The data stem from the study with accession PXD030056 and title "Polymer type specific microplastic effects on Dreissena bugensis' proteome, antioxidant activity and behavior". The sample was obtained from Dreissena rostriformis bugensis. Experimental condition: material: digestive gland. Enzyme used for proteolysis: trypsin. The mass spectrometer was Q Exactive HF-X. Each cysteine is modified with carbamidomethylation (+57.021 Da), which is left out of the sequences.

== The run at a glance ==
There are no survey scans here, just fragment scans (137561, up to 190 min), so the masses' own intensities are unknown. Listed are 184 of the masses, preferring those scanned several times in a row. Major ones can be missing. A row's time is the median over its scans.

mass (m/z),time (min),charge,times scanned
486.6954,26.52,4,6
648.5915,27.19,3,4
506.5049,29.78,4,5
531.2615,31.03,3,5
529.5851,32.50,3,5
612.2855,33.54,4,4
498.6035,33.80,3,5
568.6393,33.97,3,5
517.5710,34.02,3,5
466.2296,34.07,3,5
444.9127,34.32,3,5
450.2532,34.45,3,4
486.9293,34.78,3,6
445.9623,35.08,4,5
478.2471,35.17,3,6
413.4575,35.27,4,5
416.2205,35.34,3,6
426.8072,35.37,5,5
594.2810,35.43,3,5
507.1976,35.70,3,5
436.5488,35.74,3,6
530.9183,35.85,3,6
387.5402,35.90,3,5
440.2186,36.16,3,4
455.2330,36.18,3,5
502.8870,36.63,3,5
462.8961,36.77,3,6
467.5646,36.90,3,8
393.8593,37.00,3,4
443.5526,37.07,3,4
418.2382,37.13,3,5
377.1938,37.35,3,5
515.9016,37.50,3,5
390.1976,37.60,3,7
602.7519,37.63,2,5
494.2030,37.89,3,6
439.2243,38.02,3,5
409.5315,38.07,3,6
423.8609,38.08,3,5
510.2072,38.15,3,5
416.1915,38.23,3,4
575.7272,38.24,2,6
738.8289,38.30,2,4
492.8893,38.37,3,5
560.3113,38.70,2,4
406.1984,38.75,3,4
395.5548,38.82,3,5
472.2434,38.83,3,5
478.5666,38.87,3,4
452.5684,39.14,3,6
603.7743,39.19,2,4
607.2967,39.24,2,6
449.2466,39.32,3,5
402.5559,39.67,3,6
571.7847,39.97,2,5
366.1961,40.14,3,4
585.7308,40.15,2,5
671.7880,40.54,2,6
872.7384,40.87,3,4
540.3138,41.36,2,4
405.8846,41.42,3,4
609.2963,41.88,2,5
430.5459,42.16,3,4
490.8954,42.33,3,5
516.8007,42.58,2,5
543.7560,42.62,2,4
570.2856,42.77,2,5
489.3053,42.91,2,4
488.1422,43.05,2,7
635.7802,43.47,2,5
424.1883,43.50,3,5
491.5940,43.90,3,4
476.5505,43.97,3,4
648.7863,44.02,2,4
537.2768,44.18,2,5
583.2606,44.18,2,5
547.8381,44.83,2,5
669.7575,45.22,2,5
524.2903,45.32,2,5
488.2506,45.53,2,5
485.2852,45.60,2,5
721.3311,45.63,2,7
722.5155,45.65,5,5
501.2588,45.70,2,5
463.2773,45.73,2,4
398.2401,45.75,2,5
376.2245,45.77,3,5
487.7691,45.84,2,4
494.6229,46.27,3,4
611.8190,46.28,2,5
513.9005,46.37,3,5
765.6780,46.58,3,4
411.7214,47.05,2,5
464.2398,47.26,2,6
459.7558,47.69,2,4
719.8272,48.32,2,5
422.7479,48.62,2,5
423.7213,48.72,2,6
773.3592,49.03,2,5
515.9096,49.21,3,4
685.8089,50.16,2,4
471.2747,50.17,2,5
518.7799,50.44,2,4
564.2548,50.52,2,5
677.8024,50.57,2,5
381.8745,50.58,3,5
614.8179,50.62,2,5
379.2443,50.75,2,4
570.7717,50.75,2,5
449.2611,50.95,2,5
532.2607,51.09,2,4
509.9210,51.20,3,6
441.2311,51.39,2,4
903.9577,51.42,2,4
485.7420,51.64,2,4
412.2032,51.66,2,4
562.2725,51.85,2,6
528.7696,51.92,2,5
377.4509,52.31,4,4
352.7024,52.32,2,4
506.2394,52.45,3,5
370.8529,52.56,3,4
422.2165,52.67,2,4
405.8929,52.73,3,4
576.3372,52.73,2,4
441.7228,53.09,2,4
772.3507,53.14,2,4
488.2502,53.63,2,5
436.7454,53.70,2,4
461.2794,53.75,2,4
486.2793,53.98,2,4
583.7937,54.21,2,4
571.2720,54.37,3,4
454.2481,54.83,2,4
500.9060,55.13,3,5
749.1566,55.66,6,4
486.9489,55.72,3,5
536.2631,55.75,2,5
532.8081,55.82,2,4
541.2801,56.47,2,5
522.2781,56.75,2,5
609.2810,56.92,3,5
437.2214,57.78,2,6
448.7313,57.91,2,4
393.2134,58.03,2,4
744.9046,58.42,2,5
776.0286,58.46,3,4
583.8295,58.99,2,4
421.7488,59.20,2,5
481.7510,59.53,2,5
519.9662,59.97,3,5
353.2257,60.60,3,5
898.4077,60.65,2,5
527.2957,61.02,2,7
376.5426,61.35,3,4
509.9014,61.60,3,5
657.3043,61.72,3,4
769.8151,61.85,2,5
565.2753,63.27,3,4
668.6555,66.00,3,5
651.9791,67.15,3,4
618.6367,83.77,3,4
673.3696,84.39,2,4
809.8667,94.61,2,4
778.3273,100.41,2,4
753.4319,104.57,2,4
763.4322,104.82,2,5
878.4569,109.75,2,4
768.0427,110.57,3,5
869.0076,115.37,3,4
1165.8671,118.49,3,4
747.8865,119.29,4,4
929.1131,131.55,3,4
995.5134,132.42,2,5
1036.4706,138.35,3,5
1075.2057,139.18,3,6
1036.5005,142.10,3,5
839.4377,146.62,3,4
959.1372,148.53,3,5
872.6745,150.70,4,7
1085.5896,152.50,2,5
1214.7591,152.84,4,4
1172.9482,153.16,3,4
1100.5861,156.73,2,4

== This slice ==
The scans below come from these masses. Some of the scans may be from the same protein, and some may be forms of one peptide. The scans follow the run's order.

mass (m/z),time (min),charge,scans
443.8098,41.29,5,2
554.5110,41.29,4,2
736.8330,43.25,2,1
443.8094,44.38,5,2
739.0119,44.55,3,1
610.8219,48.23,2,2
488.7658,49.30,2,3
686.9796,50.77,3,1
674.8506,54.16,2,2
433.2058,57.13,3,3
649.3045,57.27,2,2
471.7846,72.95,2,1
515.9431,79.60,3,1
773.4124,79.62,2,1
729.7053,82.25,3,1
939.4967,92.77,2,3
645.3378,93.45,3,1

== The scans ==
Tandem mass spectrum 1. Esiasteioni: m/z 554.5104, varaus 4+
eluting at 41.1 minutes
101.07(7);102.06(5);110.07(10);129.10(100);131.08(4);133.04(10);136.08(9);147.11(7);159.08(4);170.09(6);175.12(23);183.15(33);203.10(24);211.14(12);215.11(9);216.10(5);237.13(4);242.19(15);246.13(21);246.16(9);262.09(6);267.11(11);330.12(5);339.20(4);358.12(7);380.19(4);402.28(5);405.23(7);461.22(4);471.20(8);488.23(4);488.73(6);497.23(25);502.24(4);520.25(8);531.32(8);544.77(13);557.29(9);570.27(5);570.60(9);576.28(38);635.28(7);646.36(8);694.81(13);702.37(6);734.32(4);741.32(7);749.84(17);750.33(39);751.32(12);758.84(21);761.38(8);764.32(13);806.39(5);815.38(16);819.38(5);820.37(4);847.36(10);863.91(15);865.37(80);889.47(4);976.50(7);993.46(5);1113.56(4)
Peptide call: GGTCIPIQCDHSKDDDIKR
Probability: 99%
Assigned peaks:
imm Q 101.07
imm H 110.07
imm C(cam) 133.04
y1 175.12
b3 216.10
int PIQ 339.20
b4-H2O 358.12
b5-H2O 471.20
y4 531.32
y9(2+) 557.29
y14(3+) 576.28
y5 646.36
y11(2+) 694.81
y12-H2O(2+) 749.84
y12-NH3(2+) 750.33
y12(2+) 758.84
y6 761.38
y13(2+) 815.38
y14(2+) 863.91
y7 889.47
y8 976.50
y9 1113.56

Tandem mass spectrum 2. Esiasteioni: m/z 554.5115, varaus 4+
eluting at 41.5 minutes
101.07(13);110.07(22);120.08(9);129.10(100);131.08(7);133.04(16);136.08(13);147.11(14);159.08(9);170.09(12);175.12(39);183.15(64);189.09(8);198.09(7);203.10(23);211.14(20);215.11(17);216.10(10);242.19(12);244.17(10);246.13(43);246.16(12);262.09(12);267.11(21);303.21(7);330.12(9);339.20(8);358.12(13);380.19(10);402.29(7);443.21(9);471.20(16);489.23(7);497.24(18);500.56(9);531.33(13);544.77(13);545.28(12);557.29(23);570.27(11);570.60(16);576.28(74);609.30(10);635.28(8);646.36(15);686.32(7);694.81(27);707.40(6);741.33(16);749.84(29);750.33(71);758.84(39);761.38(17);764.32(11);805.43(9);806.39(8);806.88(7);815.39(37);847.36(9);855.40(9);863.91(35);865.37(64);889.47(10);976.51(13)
Same precursor as scan 1 and at about the same time. Recurring here: scan 1's y7, y8, y9(2+), y11(2+), y12(2+), y13(2+), y14(2+) and y14(3+).
Peptide call: GGTCIPIQCDHSKDDDIKR
Probability: 99%
Assigned peaks:
imm Q 101.07
imm H 110.07
int GT-CO 131.08
imm C(cam) 133.04
int GT 159.08
y1 175.12
int IP-CO 183.15
b3-H2O 198.09
int IP 211.14
b3 216.10
int IK 242.19
int TC 262.09
y2 303.21
int PIQ 339.20
b4-H2O 358.12
b5-H2O 471.20
y4 531.33
y9(2+) 557.29
y14(3+) 576.28
y5 646.36
y11(2+) 694.81
y12-H2O(2+) 749.84
y12-NH3(2+) 750.33
y12(2+) 758.84
y6 761.38
y13-NH3(2+) 806.88
y13(2+) 815.39
y14-NH3(2+) 855.40
y14(2+) 863.91
y7 889.47
y8 976.51

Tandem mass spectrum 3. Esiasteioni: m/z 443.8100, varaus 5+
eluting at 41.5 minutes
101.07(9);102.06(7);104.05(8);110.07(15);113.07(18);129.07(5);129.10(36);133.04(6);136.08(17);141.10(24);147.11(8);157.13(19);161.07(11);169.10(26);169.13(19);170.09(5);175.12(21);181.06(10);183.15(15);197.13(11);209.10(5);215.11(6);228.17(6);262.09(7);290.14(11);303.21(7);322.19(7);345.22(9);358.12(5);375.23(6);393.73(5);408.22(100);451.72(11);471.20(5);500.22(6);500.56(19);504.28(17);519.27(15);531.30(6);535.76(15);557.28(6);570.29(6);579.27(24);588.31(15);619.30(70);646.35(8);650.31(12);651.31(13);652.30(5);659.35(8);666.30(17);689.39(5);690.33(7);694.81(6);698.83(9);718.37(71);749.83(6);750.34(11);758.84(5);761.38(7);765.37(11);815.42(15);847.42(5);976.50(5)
Same neutral mass as scan 1, at another charge and at about the same time. Recurring here: that scan's y1, y5, y6, y8, y9(2+), y11(2+) and y12(2+).
Peptide call: GGTCIPIQCDHSKDDDIKR
Probability: 90%
Assigned peaks:
imm Q 101.07
imm H 110.07
imm C(cam) 133.04
y1 175.12
y2 303.21
b4-H2O 358.12
b5-H2O 471.20
y9(2+) 557.28
y5 646.35
y11(2+) 694.81
y12-H2O(2+) 749.83
y12-NH3(2+) 750.34
y12(2+) 758.84
y6 761.38
y8 976.50

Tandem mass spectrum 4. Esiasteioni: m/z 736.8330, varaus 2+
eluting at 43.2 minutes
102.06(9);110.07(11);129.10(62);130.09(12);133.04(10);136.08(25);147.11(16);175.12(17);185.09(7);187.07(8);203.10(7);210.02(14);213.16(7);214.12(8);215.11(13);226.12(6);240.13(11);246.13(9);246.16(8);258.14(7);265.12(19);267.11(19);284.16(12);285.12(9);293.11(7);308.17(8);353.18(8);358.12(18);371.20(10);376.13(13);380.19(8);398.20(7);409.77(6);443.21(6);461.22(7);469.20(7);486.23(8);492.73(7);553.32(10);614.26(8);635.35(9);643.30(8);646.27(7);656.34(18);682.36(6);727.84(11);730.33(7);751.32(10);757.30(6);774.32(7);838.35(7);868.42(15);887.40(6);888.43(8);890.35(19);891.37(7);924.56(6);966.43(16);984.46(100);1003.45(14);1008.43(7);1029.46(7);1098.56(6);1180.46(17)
Peptide call: GGTCIPIQCDHSK
Probability: 99%
Assigned peaks:
imm H 110.07
y1-H2O 129.10
y1-NH3 130.09
imm C(cam) 133.04
y1 147.11
b4-H2O 358.12
y3 371.20
b4 376.13
y4-NH3 469.20
y4 486.23
y8(2+) 492.73
int PIQCD 614.26
int PIQCDH 751.32
y6-NH3 757.30
y6 774.32
y7 887.40
y8 984.46

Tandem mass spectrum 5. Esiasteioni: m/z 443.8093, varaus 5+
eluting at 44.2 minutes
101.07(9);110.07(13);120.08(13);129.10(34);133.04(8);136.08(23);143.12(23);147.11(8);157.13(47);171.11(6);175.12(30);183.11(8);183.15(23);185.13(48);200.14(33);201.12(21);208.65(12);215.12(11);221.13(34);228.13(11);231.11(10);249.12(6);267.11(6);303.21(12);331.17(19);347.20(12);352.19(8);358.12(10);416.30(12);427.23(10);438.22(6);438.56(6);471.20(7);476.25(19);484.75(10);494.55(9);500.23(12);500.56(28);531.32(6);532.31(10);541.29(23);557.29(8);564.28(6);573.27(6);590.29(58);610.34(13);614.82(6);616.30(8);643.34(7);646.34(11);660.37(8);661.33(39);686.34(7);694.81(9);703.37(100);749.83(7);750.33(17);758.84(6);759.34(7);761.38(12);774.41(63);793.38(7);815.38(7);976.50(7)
Same neutral mass as scan 1, at another charge, but 3 min later. The peaks in common include scan 1's y1, y6, y8, y9(2+), y11(2+), y12(2+) and y13(2+).
Peptide call: GGTCIPIQCDHSKDDDIKR
Probability: 99%
Assigned peaks:
imm Q 101.07
imm H 110.07
imm C(cam) 133.04
y1 175.12
y3-NH3(2+) 200.14
y3(2+) 208.65
y2 303.21
b4-H2O 358.12
y3 416.30
b5-H2O 471.20
y9(2+) 557.29
y11(2+) 694.81
y12-H2O(2+) 749.83
y12-NH3(2+) 750.33
y12(2+) 758.84
y12(2+) M+1 759.34
y6 761.38
y13(2+) 815.38
y8 976.50

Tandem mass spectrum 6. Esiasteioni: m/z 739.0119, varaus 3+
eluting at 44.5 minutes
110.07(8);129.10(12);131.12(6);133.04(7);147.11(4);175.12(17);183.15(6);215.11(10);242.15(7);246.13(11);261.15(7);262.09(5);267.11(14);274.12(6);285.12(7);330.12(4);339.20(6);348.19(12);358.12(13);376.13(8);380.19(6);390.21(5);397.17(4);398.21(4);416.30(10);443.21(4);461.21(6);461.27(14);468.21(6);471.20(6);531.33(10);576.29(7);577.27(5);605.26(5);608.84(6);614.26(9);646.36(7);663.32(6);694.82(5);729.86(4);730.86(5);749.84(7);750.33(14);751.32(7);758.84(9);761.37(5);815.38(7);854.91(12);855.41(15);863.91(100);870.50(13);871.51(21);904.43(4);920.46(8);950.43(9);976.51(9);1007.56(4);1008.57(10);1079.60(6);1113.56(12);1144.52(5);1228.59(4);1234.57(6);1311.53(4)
Same neutral mass as scan 3, in a different charge state, but 3 min later. Shared peaks include scan 3's y1, y5, y6, y8, y11(2+) and y12(2+).
Peptide call: GGTCIPIQCDHSKDDDIKR
Probability: 99%
Assigned peaks:
imm H 110.07
imm C(cam) 133.04
y1 175.12
int IQ 242.15
int CI-CO 246.13
int TC 262.09
int CI 274.12
int PIQ 339.20
b4-H2O 358.12
b4 376.13
y3 416.30
b5-H2O 471.20
y4 531.33
int PIQCD 614.26
y5 646.36
y11(2+) 694.82
y12-H2O(2+) 749.84
y12-NH3(2+) 750.33
y12(2+) 758.84
y6 761.37
y13(2+) 815.38
y14-H2O(2+) 854.91
y14-NH3(2+) 855.41
y14(2+) 863.91
y15(2+) 920.46
y8 976.51
y9 1113.56
y10 1228.59
Another precursor seems to contribute: VCHAHPTIAEALR (2+, m/z 737.88): b3 397.17, b4 468.21, b5 605.26, y8 870.50, y9 1007.56

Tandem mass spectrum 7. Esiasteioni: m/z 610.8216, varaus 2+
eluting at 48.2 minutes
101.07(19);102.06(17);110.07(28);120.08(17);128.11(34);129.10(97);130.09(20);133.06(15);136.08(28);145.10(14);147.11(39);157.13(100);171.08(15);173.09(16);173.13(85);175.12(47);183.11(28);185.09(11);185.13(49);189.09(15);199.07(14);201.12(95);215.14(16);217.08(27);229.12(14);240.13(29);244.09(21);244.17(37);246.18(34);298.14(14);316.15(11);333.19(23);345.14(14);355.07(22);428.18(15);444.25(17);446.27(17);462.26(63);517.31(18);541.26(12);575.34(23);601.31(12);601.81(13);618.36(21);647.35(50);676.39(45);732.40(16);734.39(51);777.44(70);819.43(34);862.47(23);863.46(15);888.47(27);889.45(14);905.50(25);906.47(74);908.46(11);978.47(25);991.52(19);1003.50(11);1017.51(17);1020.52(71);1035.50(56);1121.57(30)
Peptide call: VTDQTTISEVK
Probability: 99%
Assigned peaks:
imm Q 101.07
imm E 102.06
y1-H2O 129.10
y1-NH3 130.09
y1 147.11
a2 173.13
b2-H2O 183.11
b2 201.12
y2 246.18
b3-H2O 298.14
b3 316.15
int TDQ 345.14
y4-H2O 444.25
y4 462.26
y5 575.34
precursor-H2O(2+) 601.81
y6 676.39
y7 777.44
y8-NH3 888.47
y8 905.50
y9-NH3 1003.50
y9 1020.52
y10 1121.57

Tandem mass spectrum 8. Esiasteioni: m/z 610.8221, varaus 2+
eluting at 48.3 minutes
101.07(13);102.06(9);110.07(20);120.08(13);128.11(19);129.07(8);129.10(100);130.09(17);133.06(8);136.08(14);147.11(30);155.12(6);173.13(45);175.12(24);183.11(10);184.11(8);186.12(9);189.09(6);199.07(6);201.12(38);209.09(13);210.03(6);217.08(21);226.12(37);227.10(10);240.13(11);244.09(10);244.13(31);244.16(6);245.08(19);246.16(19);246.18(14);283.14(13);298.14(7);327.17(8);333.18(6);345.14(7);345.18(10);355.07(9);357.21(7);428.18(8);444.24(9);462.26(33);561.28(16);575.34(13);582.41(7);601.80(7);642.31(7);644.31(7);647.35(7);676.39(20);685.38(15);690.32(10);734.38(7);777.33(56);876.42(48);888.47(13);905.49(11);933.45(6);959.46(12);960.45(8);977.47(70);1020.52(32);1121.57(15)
Same precursor as scan 7 and at about the same time. The peaks in common include that scan's y1, y2, y4, y5, y6, y8, y9 and y10.
Peptide call: VTDQTTISEVK
Probability: 99%
Assigned peaks:
imm Q 101.07
imm E 102.06
y1-H2O 129.10
y1-NH3 130.09
y1 147.11
a2 173.13
b2-H2O 183.11
b2 201.12
y2 246.18
b3-H2O 298.14
int TDQ 345.14
y3-H2O 357.21
y4-H2O 444.24
y4 462.26
y5 575.34
y6 676.39
y8-NH3 888.47
y8 905.49
y9 1020.52
y10 1121.57

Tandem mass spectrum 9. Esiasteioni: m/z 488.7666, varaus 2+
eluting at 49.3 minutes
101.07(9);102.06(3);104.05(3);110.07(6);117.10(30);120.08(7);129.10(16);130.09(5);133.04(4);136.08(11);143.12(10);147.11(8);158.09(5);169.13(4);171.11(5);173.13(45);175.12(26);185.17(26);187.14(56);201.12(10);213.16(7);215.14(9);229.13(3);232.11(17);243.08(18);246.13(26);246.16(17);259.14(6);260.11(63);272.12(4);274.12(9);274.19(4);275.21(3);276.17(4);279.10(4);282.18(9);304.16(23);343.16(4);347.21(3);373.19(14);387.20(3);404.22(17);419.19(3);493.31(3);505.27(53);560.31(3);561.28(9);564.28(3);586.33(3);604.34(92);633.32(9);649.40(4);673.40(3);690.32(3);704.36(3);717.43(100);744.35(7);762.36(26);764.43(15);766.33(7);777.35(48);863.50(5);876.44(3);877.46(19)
Peptide call: VCIVTGATR
Probability: 99%
Assigned peaks:
imm C(cam) 133.04
y1-NH3 158.09
int VT-CO 173.13
y1 175.12
int IV-CO 185.17
int VT 201.12
int IV 213.16
a2 232.11
int CI-CO 246.13
y2-NH3 259.14
b2 260.11
int CI 274.12
y3 347.21
b3 373.19
y4-NH3 387.20
y4 404.22
y5 505.27
y6-H2O 586.33
y6 604.34
y7 717.43
y8 877.46

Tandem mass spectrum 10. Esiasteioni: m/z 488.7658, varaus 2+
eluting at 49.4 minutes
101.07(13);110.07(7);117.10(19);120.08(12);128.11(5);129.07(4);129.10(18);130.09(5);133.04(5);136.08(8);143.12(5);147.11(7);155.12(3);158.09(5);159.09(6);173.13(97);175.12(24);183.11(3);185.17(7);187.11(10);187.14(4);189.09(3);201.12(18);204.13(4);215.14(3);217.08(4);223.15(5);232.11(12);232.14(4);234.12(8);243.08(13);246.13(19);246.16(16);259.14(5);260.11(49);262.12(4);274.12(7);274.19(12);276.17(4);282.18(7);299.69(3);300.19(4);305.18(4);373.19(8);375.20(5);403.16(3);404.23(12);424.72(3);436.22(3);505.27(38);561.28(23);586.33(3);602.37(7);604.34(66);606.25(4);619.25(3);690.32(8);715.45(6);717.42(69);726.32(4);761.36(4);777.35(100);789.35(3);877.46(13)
Same precursor as scan 9 and at about the same time. Recurring here: scan 9's b2, b3, y1, y4, y5, y6, y7 and y8.
Peptide call: VCIVTGATR
Probability: 99%
Assigned peaks:
imm C(cam) 133.04
y1-NH3 158.09
y1 175.12
a2 232.11
y2-NH3 259.14
b2 260.11
y2 276.17
b3 373.19
y4 404.23
y5 505.27
y6-H2O 586.33
y6 604.34
y7 717.42
y8 877.46

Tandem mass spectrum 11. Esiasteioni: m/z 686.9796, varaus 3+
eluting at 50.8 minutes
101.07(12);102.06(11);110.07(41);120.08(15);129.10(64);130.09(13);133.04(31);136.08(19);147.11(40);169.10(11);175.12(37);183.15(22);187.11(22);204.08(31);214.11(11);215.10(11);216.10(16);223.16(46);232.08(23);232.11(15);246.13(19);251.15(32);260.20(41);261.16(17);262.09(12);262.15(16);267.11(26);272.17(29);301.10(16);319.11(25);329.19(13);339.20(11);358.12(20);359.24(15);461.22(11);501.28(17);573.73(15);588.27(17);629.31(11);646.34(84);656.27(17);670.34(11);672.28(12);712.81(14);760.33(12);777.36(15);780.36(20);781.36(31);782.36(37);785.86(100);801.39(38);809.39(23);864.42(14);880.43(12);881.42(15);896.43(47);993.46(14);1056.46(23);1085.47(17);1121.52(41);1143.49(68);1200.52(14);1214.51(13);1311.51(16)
Compared with scan 2, the neutral mass is about 156.10 Da lighter. Recurring here: scan 2's b3. Shifted by that mass, divided by the ion's charge: scan 2's y2 to 147.11 (y1 here), y14(2+) to 785.86 (y13(2+) here).
Peptide call: GGTCIPIQCDHSKDDDIK
Probability: 60%
Assigned peaks:
imm Q 101.07
imm H 110.07
y1-H2O 129.10
y1-NH3 130.09
imm C(cam) 133.04
y1 147.11
b3 216.10
y2 260.20
int PIQ 339.20
b4-H2O 358.12
y11-NH3(2+) 672.28
y13-NH3(2+) 777.36
y13(2+) 785.86
b8-H2O 809.39
y10-H2O 1214.51
Another precursor seems to contribute: CASCSYPAATMR (2+, m/z 687.78): y1 175.12, b2 232.08, b3 319.11, y6 646.34, y8 896.43, y9 1056.46, y10 1143.49

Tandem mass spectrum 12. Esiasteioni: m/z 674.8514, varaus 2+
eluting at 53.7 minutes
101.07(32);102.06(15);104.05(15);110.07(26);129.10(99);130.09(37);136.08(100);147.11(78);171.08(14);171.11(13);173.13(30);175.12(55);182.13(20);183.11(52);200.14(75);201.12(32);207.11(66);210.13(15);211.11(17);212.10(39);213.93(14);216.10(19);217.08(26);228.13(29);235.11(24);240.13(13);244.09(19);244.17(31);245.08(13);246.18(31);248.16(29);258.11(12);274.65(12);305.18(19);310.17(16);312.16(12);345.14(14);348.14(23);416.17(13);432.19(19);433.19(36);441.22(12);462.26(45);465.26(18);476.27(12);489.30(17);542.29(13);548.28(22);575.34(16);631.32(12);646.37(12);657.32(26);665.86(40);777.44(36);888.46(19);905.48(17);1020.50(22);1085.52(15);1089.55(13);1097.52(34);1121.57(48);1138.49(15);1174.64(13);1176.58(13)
Compared with scan 8, this peptide measures about 128.06 Da heavier. The peaks in common include that scan's y1, y2, y4, y5 and y10.
Peptide call: QVTDQTTISEVK
Probability: 99%
Assigned peaks:
a1 101.07
imm E 102.06
y1-H2O 129.10
y1-NH3 130.09
y1 147.11
a2 200.14
b2-H2O 210.13
b2-NH3 211.11
b2 228.13
y2 246.18
b3-NH3 312.16
int TDQ 345.14
y4 462.26
y5 575.34
precursor-H2O(2+) 665.86
y7 777.44
y8-NH3 888.46
b10-H2O 1085.52
y10 1121.57

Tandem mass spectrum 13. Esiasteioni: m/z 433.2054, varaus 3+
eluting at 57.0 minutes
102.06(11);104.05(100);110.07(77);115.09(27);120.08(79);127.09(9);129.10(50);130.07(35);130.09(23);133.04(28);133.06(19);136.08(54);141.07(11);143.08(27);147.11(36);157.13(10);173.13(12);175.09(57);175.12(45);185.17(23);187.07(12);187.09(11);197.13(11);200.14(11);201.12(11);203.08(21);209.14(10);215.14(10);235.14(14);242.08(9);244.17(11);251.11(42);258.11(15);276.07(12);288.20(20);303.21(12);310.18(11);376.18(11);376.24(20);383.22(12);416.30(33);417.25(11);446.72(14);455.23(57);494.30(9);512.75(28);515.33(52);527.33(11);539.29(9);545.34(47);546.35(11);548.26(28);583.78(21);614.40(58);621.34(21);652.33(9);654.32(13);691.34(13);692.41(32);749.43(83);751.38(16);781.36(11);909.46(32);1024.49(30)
Peptide call: MAADCGFELRK
Probability: 99%
Assigned peaks:
imm E 102.06
imm M 104.05
int AA-CO 115.09
imm F 120.08
y1-H2O 129.10
y1-NH3 130.09
imm C(cam) 133.04
int AA 143.08
y1 147.11
a2 175.09
int AD 187.07
y3-NH3(2+) 200.14
b2 203.08
int AAD 258.11
int DC 276.07
y2 303.21
y3 416.30
y7-NH3(2+) 446.72
y7(2+) 455.23
y8(2+) 512.75
y4-H2O 527.33
y4 545.34
y9(2+) 548.26
y10(2+) 583.78
y5 692.41
y6 749.43
y7 909.46
y8 1024.49

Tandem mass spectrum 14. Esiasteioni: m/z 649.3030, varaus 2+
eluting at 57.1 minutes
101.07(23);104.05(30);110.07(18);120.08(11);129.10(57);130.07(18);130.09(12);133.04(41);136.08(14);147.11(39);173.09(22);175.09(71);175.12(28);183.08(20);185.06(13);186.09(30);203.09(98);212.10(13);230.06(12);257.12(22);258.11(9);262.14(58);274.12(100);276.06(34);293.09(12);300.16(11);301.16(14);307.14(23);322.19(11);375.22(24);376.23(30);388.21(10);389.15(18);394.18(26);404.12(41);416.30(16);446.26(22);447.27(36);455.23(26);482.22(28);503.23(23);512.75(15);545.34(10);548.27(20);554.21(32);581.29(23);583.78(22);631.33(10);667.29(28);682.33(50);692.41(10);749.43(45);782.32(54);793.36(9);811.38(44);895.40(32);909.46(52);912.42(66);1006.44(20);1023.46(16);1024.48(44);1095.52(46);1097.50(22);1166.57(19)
The same neutral mass as scan 13, in a different charge state and at about the same time. Shared peaks include scan 13's y5, y6, y7, y7(2+), y8, y8(2+), y9(2+) and y10(2+).
Peptide call: MAADCGFELRK
Probability: 99%
Assigned peaks:
imm M 104.05
imm F 120.08
y1-H2O 129.10
y1-NH3 130.09
imm C(cam) 133.04
y1 147.11
a2 175.09
b2 203.09
int AAD 258.11
b3 274.12
y6(2+) 375.22
b4 389.15
y3 416.30
y7(2+) 455.23
y8(2+) 512.75
y4 545.34
y9(2+) 548.27
y10(2+) 583.78
y5 692.41
y6 749.43
y7 909.46
y8 1024.48
y9 1095.52
y10 1166.57
Another precursor seems to contribute: CDQIDLCSCK (2+, m/z 649.76): b2 276.06, y2 307.14, y3 394.18, b3 404.12, y4 554.21, y5 667.29, y6 782.32, y7 895.40, y8 1023.46

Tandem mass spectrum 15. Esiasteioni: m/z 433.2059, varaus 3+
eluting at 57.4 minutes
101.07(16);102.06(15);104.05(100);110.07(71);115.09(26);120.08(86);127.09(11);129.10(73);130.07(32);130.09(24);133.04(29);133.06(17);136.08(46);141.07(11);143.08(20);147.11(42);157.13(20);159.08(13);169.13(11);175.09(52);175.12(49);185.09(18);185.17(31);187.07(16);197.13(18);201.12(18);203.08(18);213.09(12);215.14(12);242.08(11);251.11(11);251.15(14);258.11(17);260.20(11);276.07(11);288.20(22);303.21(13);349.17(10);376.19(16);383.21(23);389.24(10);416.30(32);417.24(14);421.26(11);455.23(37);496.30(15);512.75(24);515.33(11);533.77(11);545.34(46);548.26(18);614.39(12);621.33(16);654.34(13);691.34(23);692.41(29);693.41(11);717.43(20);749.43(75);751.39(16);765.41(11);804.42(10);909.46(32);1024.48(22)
Same precursor as scan 13 and at about the same time. Shared peaks include scan 13's y4, y5, y6, y7, y7(2+), y8, y8(2+) and y9(2+).
Peptide call: MAADCGFELRK
Probability: 99%
Assigned peaks:
imm E 102.06
imm M 104.05
int AA-CO 115.09
imm F 120.08
y1-H2O 129.10
y1-NH3 130.09
imm C(cam) 133.04
int AA 143.08
y1 147.11
int AD-CO 159.08
a2 175.09
int AD 187.07
b2 203.08
int AAD 258.11
int DC 276.07
y2 303.21
y3 416.30
y7(2+) 455.23
y8(2+) 512.75
y4 545.34
y9(2+) 548.26
y5 692.41
y6 749.43
y7 909.46
y8 1024.48

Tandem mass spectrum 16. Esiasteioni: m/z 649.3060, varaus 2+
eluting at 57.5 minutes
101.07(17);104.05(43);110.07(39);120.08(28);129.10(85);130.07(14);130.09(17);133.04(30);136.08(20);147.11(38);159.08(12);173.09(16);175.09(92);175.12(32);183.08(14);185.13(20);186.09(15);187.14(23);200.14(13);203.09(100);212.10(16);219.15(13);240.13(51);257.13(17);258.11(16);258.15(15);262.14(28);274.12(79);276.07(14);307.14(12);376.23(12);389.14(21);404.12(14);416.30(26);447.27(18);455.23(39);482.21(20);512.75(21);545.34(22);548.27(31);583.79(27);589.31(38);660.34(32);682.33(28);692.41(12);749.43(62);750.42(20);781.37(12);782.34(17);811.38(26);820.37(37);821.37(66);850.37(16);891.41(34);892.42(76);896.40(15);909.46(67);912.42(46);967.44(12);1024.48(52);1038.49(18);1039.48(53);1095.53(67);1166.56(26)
Same neutral mass as scan 15, at another charge and at about the same time. Recurring here: scan 15's y4, y5, y6, y7, y7(2+), y8, y8(2+) and y9(2+).
Peptide call: MAADCGFELRK
Probability: 99%
Assigned peaks:
imm M 104.05
imm F 120.08
y1-H2O 129.10
y1-NH3 130.09
imm C(cam) 133.04
y1 147.11
a2 175.09
b2 203.09
int AAD 258.11
b3 274.12
int DC 276.07
b4 389.14
int ADCG 404.12
y3 416.30
y7(2+) 455.23
y8(2+) 512.75
y4 545.34
y9(2+) 548.27
y10(2+) 583.79
y5 692.41
y6 749.43
y7 909.46
y8 1024.48
y9 1095.53
y10 1166.56

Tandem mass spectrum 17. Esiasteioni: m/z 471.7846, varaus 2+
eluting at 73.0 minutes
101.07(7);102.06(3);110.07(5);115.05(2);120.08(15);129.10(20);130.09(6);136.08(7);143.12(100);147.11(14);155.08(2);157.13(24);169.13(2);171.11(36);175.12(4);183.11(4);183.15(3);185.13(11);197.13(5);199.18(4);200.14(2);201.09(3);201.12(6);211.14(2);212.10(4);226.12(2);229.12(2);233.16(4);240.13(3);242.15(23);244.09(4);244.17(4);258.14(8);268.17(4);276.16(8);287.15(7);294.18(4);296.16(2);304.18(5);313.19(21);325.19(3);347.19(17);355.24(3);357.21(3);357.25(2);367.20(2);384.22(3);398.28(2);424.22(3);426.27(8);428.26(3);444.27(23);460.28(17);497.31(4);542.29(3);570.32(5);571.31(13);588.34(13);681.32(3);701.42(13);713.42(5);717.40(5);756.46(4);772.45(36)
Peptide call: GIALQLAEK
Probability: 99%
Assigned peaks:
imm Q 101.07
imm E 102.06
y1-H2O 129.10
y1-NH3 130.09
a2 143.12
y1 147.11
int IA-CO 157.13
b2 171.11
int IA 185.13
int AE 201.09
b3 242.15
y2-H2O 258.14
y2 276.16
int ALQ 313.19
y3 347.19
b4 355.24
int IALQ 426.27
y4 460.28
y5-H2O 570.32
y5-NH3 571.31
y5 588.34
y6 701.42
y7 772.45

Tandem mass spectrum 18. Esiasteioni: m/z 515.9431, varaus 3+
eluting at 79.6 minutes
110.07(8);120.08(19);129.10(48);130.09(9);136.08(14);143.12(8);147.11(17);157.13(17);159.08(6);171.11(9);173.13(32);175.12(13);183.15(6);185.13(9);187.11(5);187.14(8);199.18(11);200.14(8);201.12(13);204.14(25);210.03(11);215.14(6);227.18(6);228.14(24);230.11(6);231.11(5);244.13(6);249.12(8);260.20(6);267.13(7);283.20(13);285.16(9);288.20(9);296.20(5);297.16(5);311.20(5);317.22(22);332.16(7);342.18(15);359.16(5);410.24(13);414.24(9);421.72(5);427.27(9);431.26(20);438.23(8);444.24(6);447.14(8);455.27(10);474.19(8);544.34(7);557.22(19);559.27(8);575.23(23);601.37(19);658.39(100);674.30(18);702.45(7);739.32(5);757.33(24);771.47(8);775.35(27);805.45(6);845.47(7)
Peptide call: SLKDDDTLGGLNLGK
Probability: 99%
Assigned peaks:
y1-H2O 129.10
y1-NH3 130.09
int LG-CO 143.12
y1 147.11
int LG 171.11
a2 173.13
y2-NH3 187.11
int TL-CO 187.14
int LN-CO 200.14
b2 201.12
y2 204.14
int TL 215.14
int LN 228.14
int KD 244.13
int GLN 285.16
y3 317.22
int GGLN 342.18
int KDD 359.16
y4-NH3 414.24
y4 431.26
b4 444.24
int DDDT 447.14
int KDDD 474.19
y5 544.34
b5 559.27
y6 601.37
y7 658.39
b6 674.30
b7-H2O 757.33
y8 771.47
b7 775.35

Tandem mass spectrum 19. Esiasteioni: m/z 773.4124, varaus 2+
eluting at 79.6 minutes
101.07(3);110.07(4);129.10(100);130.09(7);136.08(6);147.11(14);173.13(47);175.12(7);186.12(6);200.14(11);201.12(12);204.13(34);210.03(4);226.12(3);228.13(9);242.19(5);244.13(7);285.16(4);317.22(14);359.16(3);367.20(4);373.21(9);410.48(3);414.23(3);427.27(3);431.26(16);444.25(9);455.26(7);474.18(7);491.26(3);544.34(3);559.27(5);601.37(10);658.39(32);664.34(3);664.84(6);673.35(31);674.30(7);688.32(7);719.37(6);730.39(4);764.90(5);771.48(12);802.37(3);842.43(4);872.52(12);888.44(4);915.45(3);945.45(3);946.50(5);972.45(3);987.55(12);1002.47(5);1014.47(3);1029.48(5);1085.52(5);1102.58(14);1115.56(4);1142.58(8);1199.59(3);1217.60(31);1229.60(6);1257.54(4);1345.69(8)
Same neutral mass as scan 18, in a different charge state and at about the same time. Shared peaks include scan 18's y1, y2, y3, y4, y5, y6, y7 and y8.
Peptide call: SLKDDDTLGGLNLGK
Probability: 99%
Assigned peaks:
y1-H2O 129.10
y1-NH3 130.09
y1 147.11
a2 173.13
y2-H2O 186.12
int LN-CO 200.14
b2 201.12
y2 204.13
int LN 228.13
int LK 242.19
int KD 244.13
y3 317.22
int KDD 359.16
y4-NH3 414.23
y4 431.26
b4 444.25
int KDDD 474.18
y5 544.34
b5 559.27
y6 601.37
y7 658.39
y13-H2O(2+) 664.34
y13-NH3(2+) 664.84
y13(2+) 673.35
b6 674.30
precursor-NH3(2+) 764.90
y8 771.48
y9 872.52
b8 888.44
b9 945.45
y10 987.55
b10 1002.47
y11 1102.58
b11 1115.56
y12-H2O 1199.59
y12 1217.60
b12 1229.60
y13 1345.69

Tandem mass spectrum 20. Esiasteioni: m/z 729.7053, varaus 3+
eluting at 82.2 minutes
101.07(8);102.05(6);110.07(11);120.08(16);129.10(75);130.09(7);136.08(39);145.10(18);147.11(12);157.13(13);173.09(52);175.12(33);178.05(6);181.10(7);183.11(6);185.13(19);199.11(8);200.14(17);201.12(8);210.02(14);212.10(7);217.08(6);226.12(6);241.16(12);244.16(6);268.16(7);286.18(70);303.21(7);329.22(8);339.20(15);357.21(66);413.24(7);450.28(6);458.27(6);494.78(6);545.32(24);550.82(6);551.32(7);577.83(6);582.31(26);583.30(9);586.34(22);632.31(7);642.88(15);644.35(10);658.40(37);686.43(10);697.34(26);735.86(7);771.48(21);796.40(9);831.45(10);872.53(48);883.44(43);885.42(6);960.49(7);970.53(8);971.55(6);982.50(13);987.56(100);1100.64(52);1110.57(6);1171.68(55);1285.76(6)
Peptide call: TDPNGRSLKDDDTLGGLNLGK with an M+1 precursor
Probability: 80%
Not ruled out: TDPN(deam)GRSLKDDDTLGGLNLGK (prob. 10%)
Deamidation and a 13C precursor both add about 1 Da.
Assigned peaks for the first candidate:
y1-H2O 129.10
y1-NH3 130.09
y1 147.11
b2 217.08
y7 658.40
y8 771.48
y9 872.53
y10-NH3 970.53
y10 987.56

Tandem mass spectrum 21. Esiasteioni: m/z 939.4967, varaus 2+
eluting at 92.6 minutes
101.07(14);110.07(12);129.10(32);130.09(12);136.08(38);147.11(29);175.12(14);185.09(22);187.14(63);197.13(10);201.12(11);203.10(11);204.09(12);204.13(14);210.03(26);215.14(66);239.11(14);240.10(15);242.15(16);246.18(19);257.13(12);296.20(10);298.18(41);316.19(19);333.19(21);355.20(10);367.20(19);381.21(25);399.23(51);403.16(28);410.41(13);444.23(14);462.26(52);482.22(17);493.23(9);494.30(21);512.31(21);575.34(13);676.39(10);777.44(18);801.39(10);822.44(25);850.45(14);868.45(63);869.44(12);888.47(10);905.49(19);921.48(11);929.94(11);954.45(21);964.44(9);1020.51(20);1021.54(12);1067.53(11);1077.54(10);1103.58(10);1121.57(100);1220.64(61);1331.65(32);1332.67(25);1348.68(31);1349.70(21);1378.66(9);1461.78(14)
Against scan 12, this peptide measures about 529.29 Da heavier. Shared peaks include scan 12's y1, y2, y4, y5, y7 and y10.
Peptide call: TLTTLQVTDQTTISEVK
Probability: 90%
Assigned peaks:
imm Q 101.07
y1-H2O 129.10
y1-NH3 130.09
y1 147.11
int TT-H2O 185.09
a2 187.14
b2-H2O 197.13
int VT 201.12
int TT 203.10
b2 215.14
int LQ 242.15
y2 246.18
b3-H2O 298.18
b3 316.19
b4-H2O 399.23
y4 462.26
b5-H2O 512.31
y5 575.34
y6 676.39
y7 777.44
y8-NH3 888.47
y8 905.49
y9 1020.51
y10 1121.57
y11 1220.64
y12 1348.68
y13 1461.78

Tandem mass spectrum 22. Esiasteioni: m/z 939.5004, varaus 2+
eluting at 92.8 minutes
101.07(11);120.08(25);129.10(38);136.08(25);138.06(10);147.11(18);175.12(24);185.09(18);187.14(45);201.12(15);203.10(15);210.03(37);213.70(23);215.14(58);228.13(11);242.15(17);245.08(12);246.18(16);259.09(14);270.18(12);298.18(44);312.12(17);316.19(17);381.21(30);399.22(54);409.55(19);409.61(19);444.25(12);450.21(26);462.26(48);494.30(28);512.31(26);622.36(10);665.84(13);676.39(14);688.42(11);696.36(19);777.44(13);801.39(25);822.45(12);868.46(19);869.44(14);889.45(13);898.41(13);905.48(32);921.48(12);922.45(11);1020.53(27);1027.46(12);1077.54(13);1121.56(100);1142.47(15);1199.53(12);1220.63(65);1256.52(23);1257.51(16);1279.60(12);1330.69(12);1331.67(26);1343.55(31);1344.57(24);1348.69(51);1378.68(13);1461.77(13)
Same precursor as scan 21 and at about the same time. Shared peaks include scan 21's y6, y7, y8, y9, y10, y11, y12 and y13.
Peptide call: TLTTLQVTDQTTISEVK
Probability: 90%
Assigned peaks:
imm Q 101.07
y1-H2O 129.10
y1 147.11
int TT-H2O 185.09
a2 187.14
int VT 201.12
int TT 203.10
b2 215.14
int QV 228.13
int LQ 242.15
y2 246.18
b3-H2O 298.18
b3 316.19
b4-H2O 399.22
y4-H2O 444.25
y4 462.26
b5-H2O 512.31
y12-H2O(2+) 665.84
y6 676.39
y7 777.44
y8 905.48
y9 1020.53
y10 1121.56
y11 1220.63
y12-H2O 1330.69
y12-NH3 1331.67
y12 1348.69
y13 1461.77

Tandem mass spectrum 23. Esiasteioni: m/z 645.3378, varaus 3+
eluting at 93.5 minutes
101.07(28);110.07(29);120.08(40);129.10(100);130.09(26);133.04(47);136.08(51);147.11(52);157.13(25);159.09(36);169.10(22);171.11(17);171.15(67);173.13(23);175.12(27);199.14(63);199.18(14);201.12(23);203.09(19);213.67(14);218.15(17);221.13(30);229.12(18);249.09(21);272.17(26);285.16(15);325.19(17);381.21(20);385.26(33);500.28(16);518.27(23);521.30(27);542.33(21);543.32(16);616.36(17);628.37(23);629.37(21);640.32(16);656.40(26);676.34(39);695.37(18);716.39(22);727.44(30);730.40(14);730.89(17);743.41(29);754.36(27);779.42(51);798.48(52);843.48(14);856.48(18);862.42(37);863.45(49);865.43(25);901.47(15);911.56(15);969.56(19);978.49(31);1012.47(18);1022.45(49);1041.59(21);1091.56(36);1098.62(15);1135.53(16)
Peptide call: KTVIN(deam)LAAVCWSAHYAK with an M+1 precursor
Probability: 90%
Assigned peaks:
imm H 110.07
y1-H2O 129.10
y1-NH3 130.09
imm C(cam) 133.04
imm Y 136.08
y1 147.11
imm W 159.09
y2-NH3 201.12
y2 218.15
y3 381.21
y4 518.27
y6 676.34
y7 862.42
b9 911.56
y8 1022.45

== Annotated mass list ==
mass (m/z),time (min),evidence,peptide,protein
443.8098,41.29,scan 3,GGTCIPIQCDHSKDDDIKR,Dehydrogenase/reductase SDR family member 1 (A0A9D4L6A9)
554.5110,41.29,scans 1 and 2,GGTCIPIQCDHSKDDDIKR,Dehydrogenase/reductase SDR family member 1 (A0A9D4L6A9)
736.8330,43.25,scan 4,GGTCIPIQCDHSK,Dehydrogenase/reductase SDR family member 1 (A0A9D4L6A9)
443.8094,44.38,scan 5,GGTCIPIQCDHSKDDDIKR,Dehydrogenase/reductase SDR family member 1 (A0A9D4L6A9)
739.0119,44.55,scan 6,GGTCIPIQCDHSKDDDIKR,Dehydrogenase/reductase SDR family member 1 (A0A9D4L6A9)
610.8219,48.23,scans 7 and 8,VTDQTTISEVK,very-long-chain enoyl-CoA reductase (A0A9D4E6Y3)
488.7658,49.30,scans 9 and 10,VCIVTGATR,Dehydrogenase/reductase SDR family member 1 (A0A9D4L6A9)
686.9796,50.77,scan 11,GGTCIPIQCDHSKDDDIK (uncertain),"Dehydrogenase/reductase SDR family member 1 (A0A9D4L6A9), if the peptide is right"
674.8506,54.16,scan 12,QVTDQTTISEVK,very-long-chain enoyl-CoA reductase (A0A9D4E6Y3)
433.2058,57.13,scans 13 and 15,MAADCGFELRK,Dehydrogenase/reductase SDR family member 1 (A0A9D4L6A9)
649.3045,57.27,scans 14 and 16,MAADCGFELRK,Dehydrogenase/reductase SDR family member 1 (A0A9D4L6A9)
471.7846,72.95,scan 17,GIALQLAEK,Dehydrogenase/reductase SDR family member 1 (A0A9D4L6A9)
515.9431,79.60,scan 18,SLKDDDTLGGLNLGK,very-long-chain enoyl-CoA reductase (A0A9D4E6Y3)
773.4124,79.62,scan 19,SLKDDDTLGGLNLGK,very-long-chain enoyl-CoA reductase (A0A9D4E6Y3)
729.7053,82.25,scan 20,TDPNGRSLKDDDTLGGLNLGK with an M+1 precursor (uncertain),very-long-chain enoyl-CoA reductase (A0A9D4E6Y3)
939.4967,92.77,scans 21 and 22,TLTTLQVTDQTTISEVK,very-long-chain enoyl-CoA reductase (A0A9D4E6Y3)
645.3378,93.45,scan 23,KTVIN(deam)LAAVCWSAHYAK with an M+1 precursor,very-long-chain enoyl-CoA reductase (A0A9D4E6Y3)

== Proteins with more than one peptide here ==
- Scans 1, 2, 3, 4, 5, 6, 9, 10, 13, 14, 15, 16 and 17: 5 peptides of Dehydrogenase/reductase SDR family member 1 (DPMN_094752, A0A9D4L6A9, Dreissena polymorpha). These scans cover residues 8-16, 21-29, 63-81 and 181-191 of its 326 residues. Scan 11 may belong here too.
- Scans 7, 8, 12, 18, 19, 20, 21, 22 and 23: 6 peptides of very-long-chain enoyl-CoA reductase (DPMN_174952, A0A9D4E6Y3, Dreissena polymorpha). These scans cover residues 13-29, 48-68 and 118-134 of its 302 residues.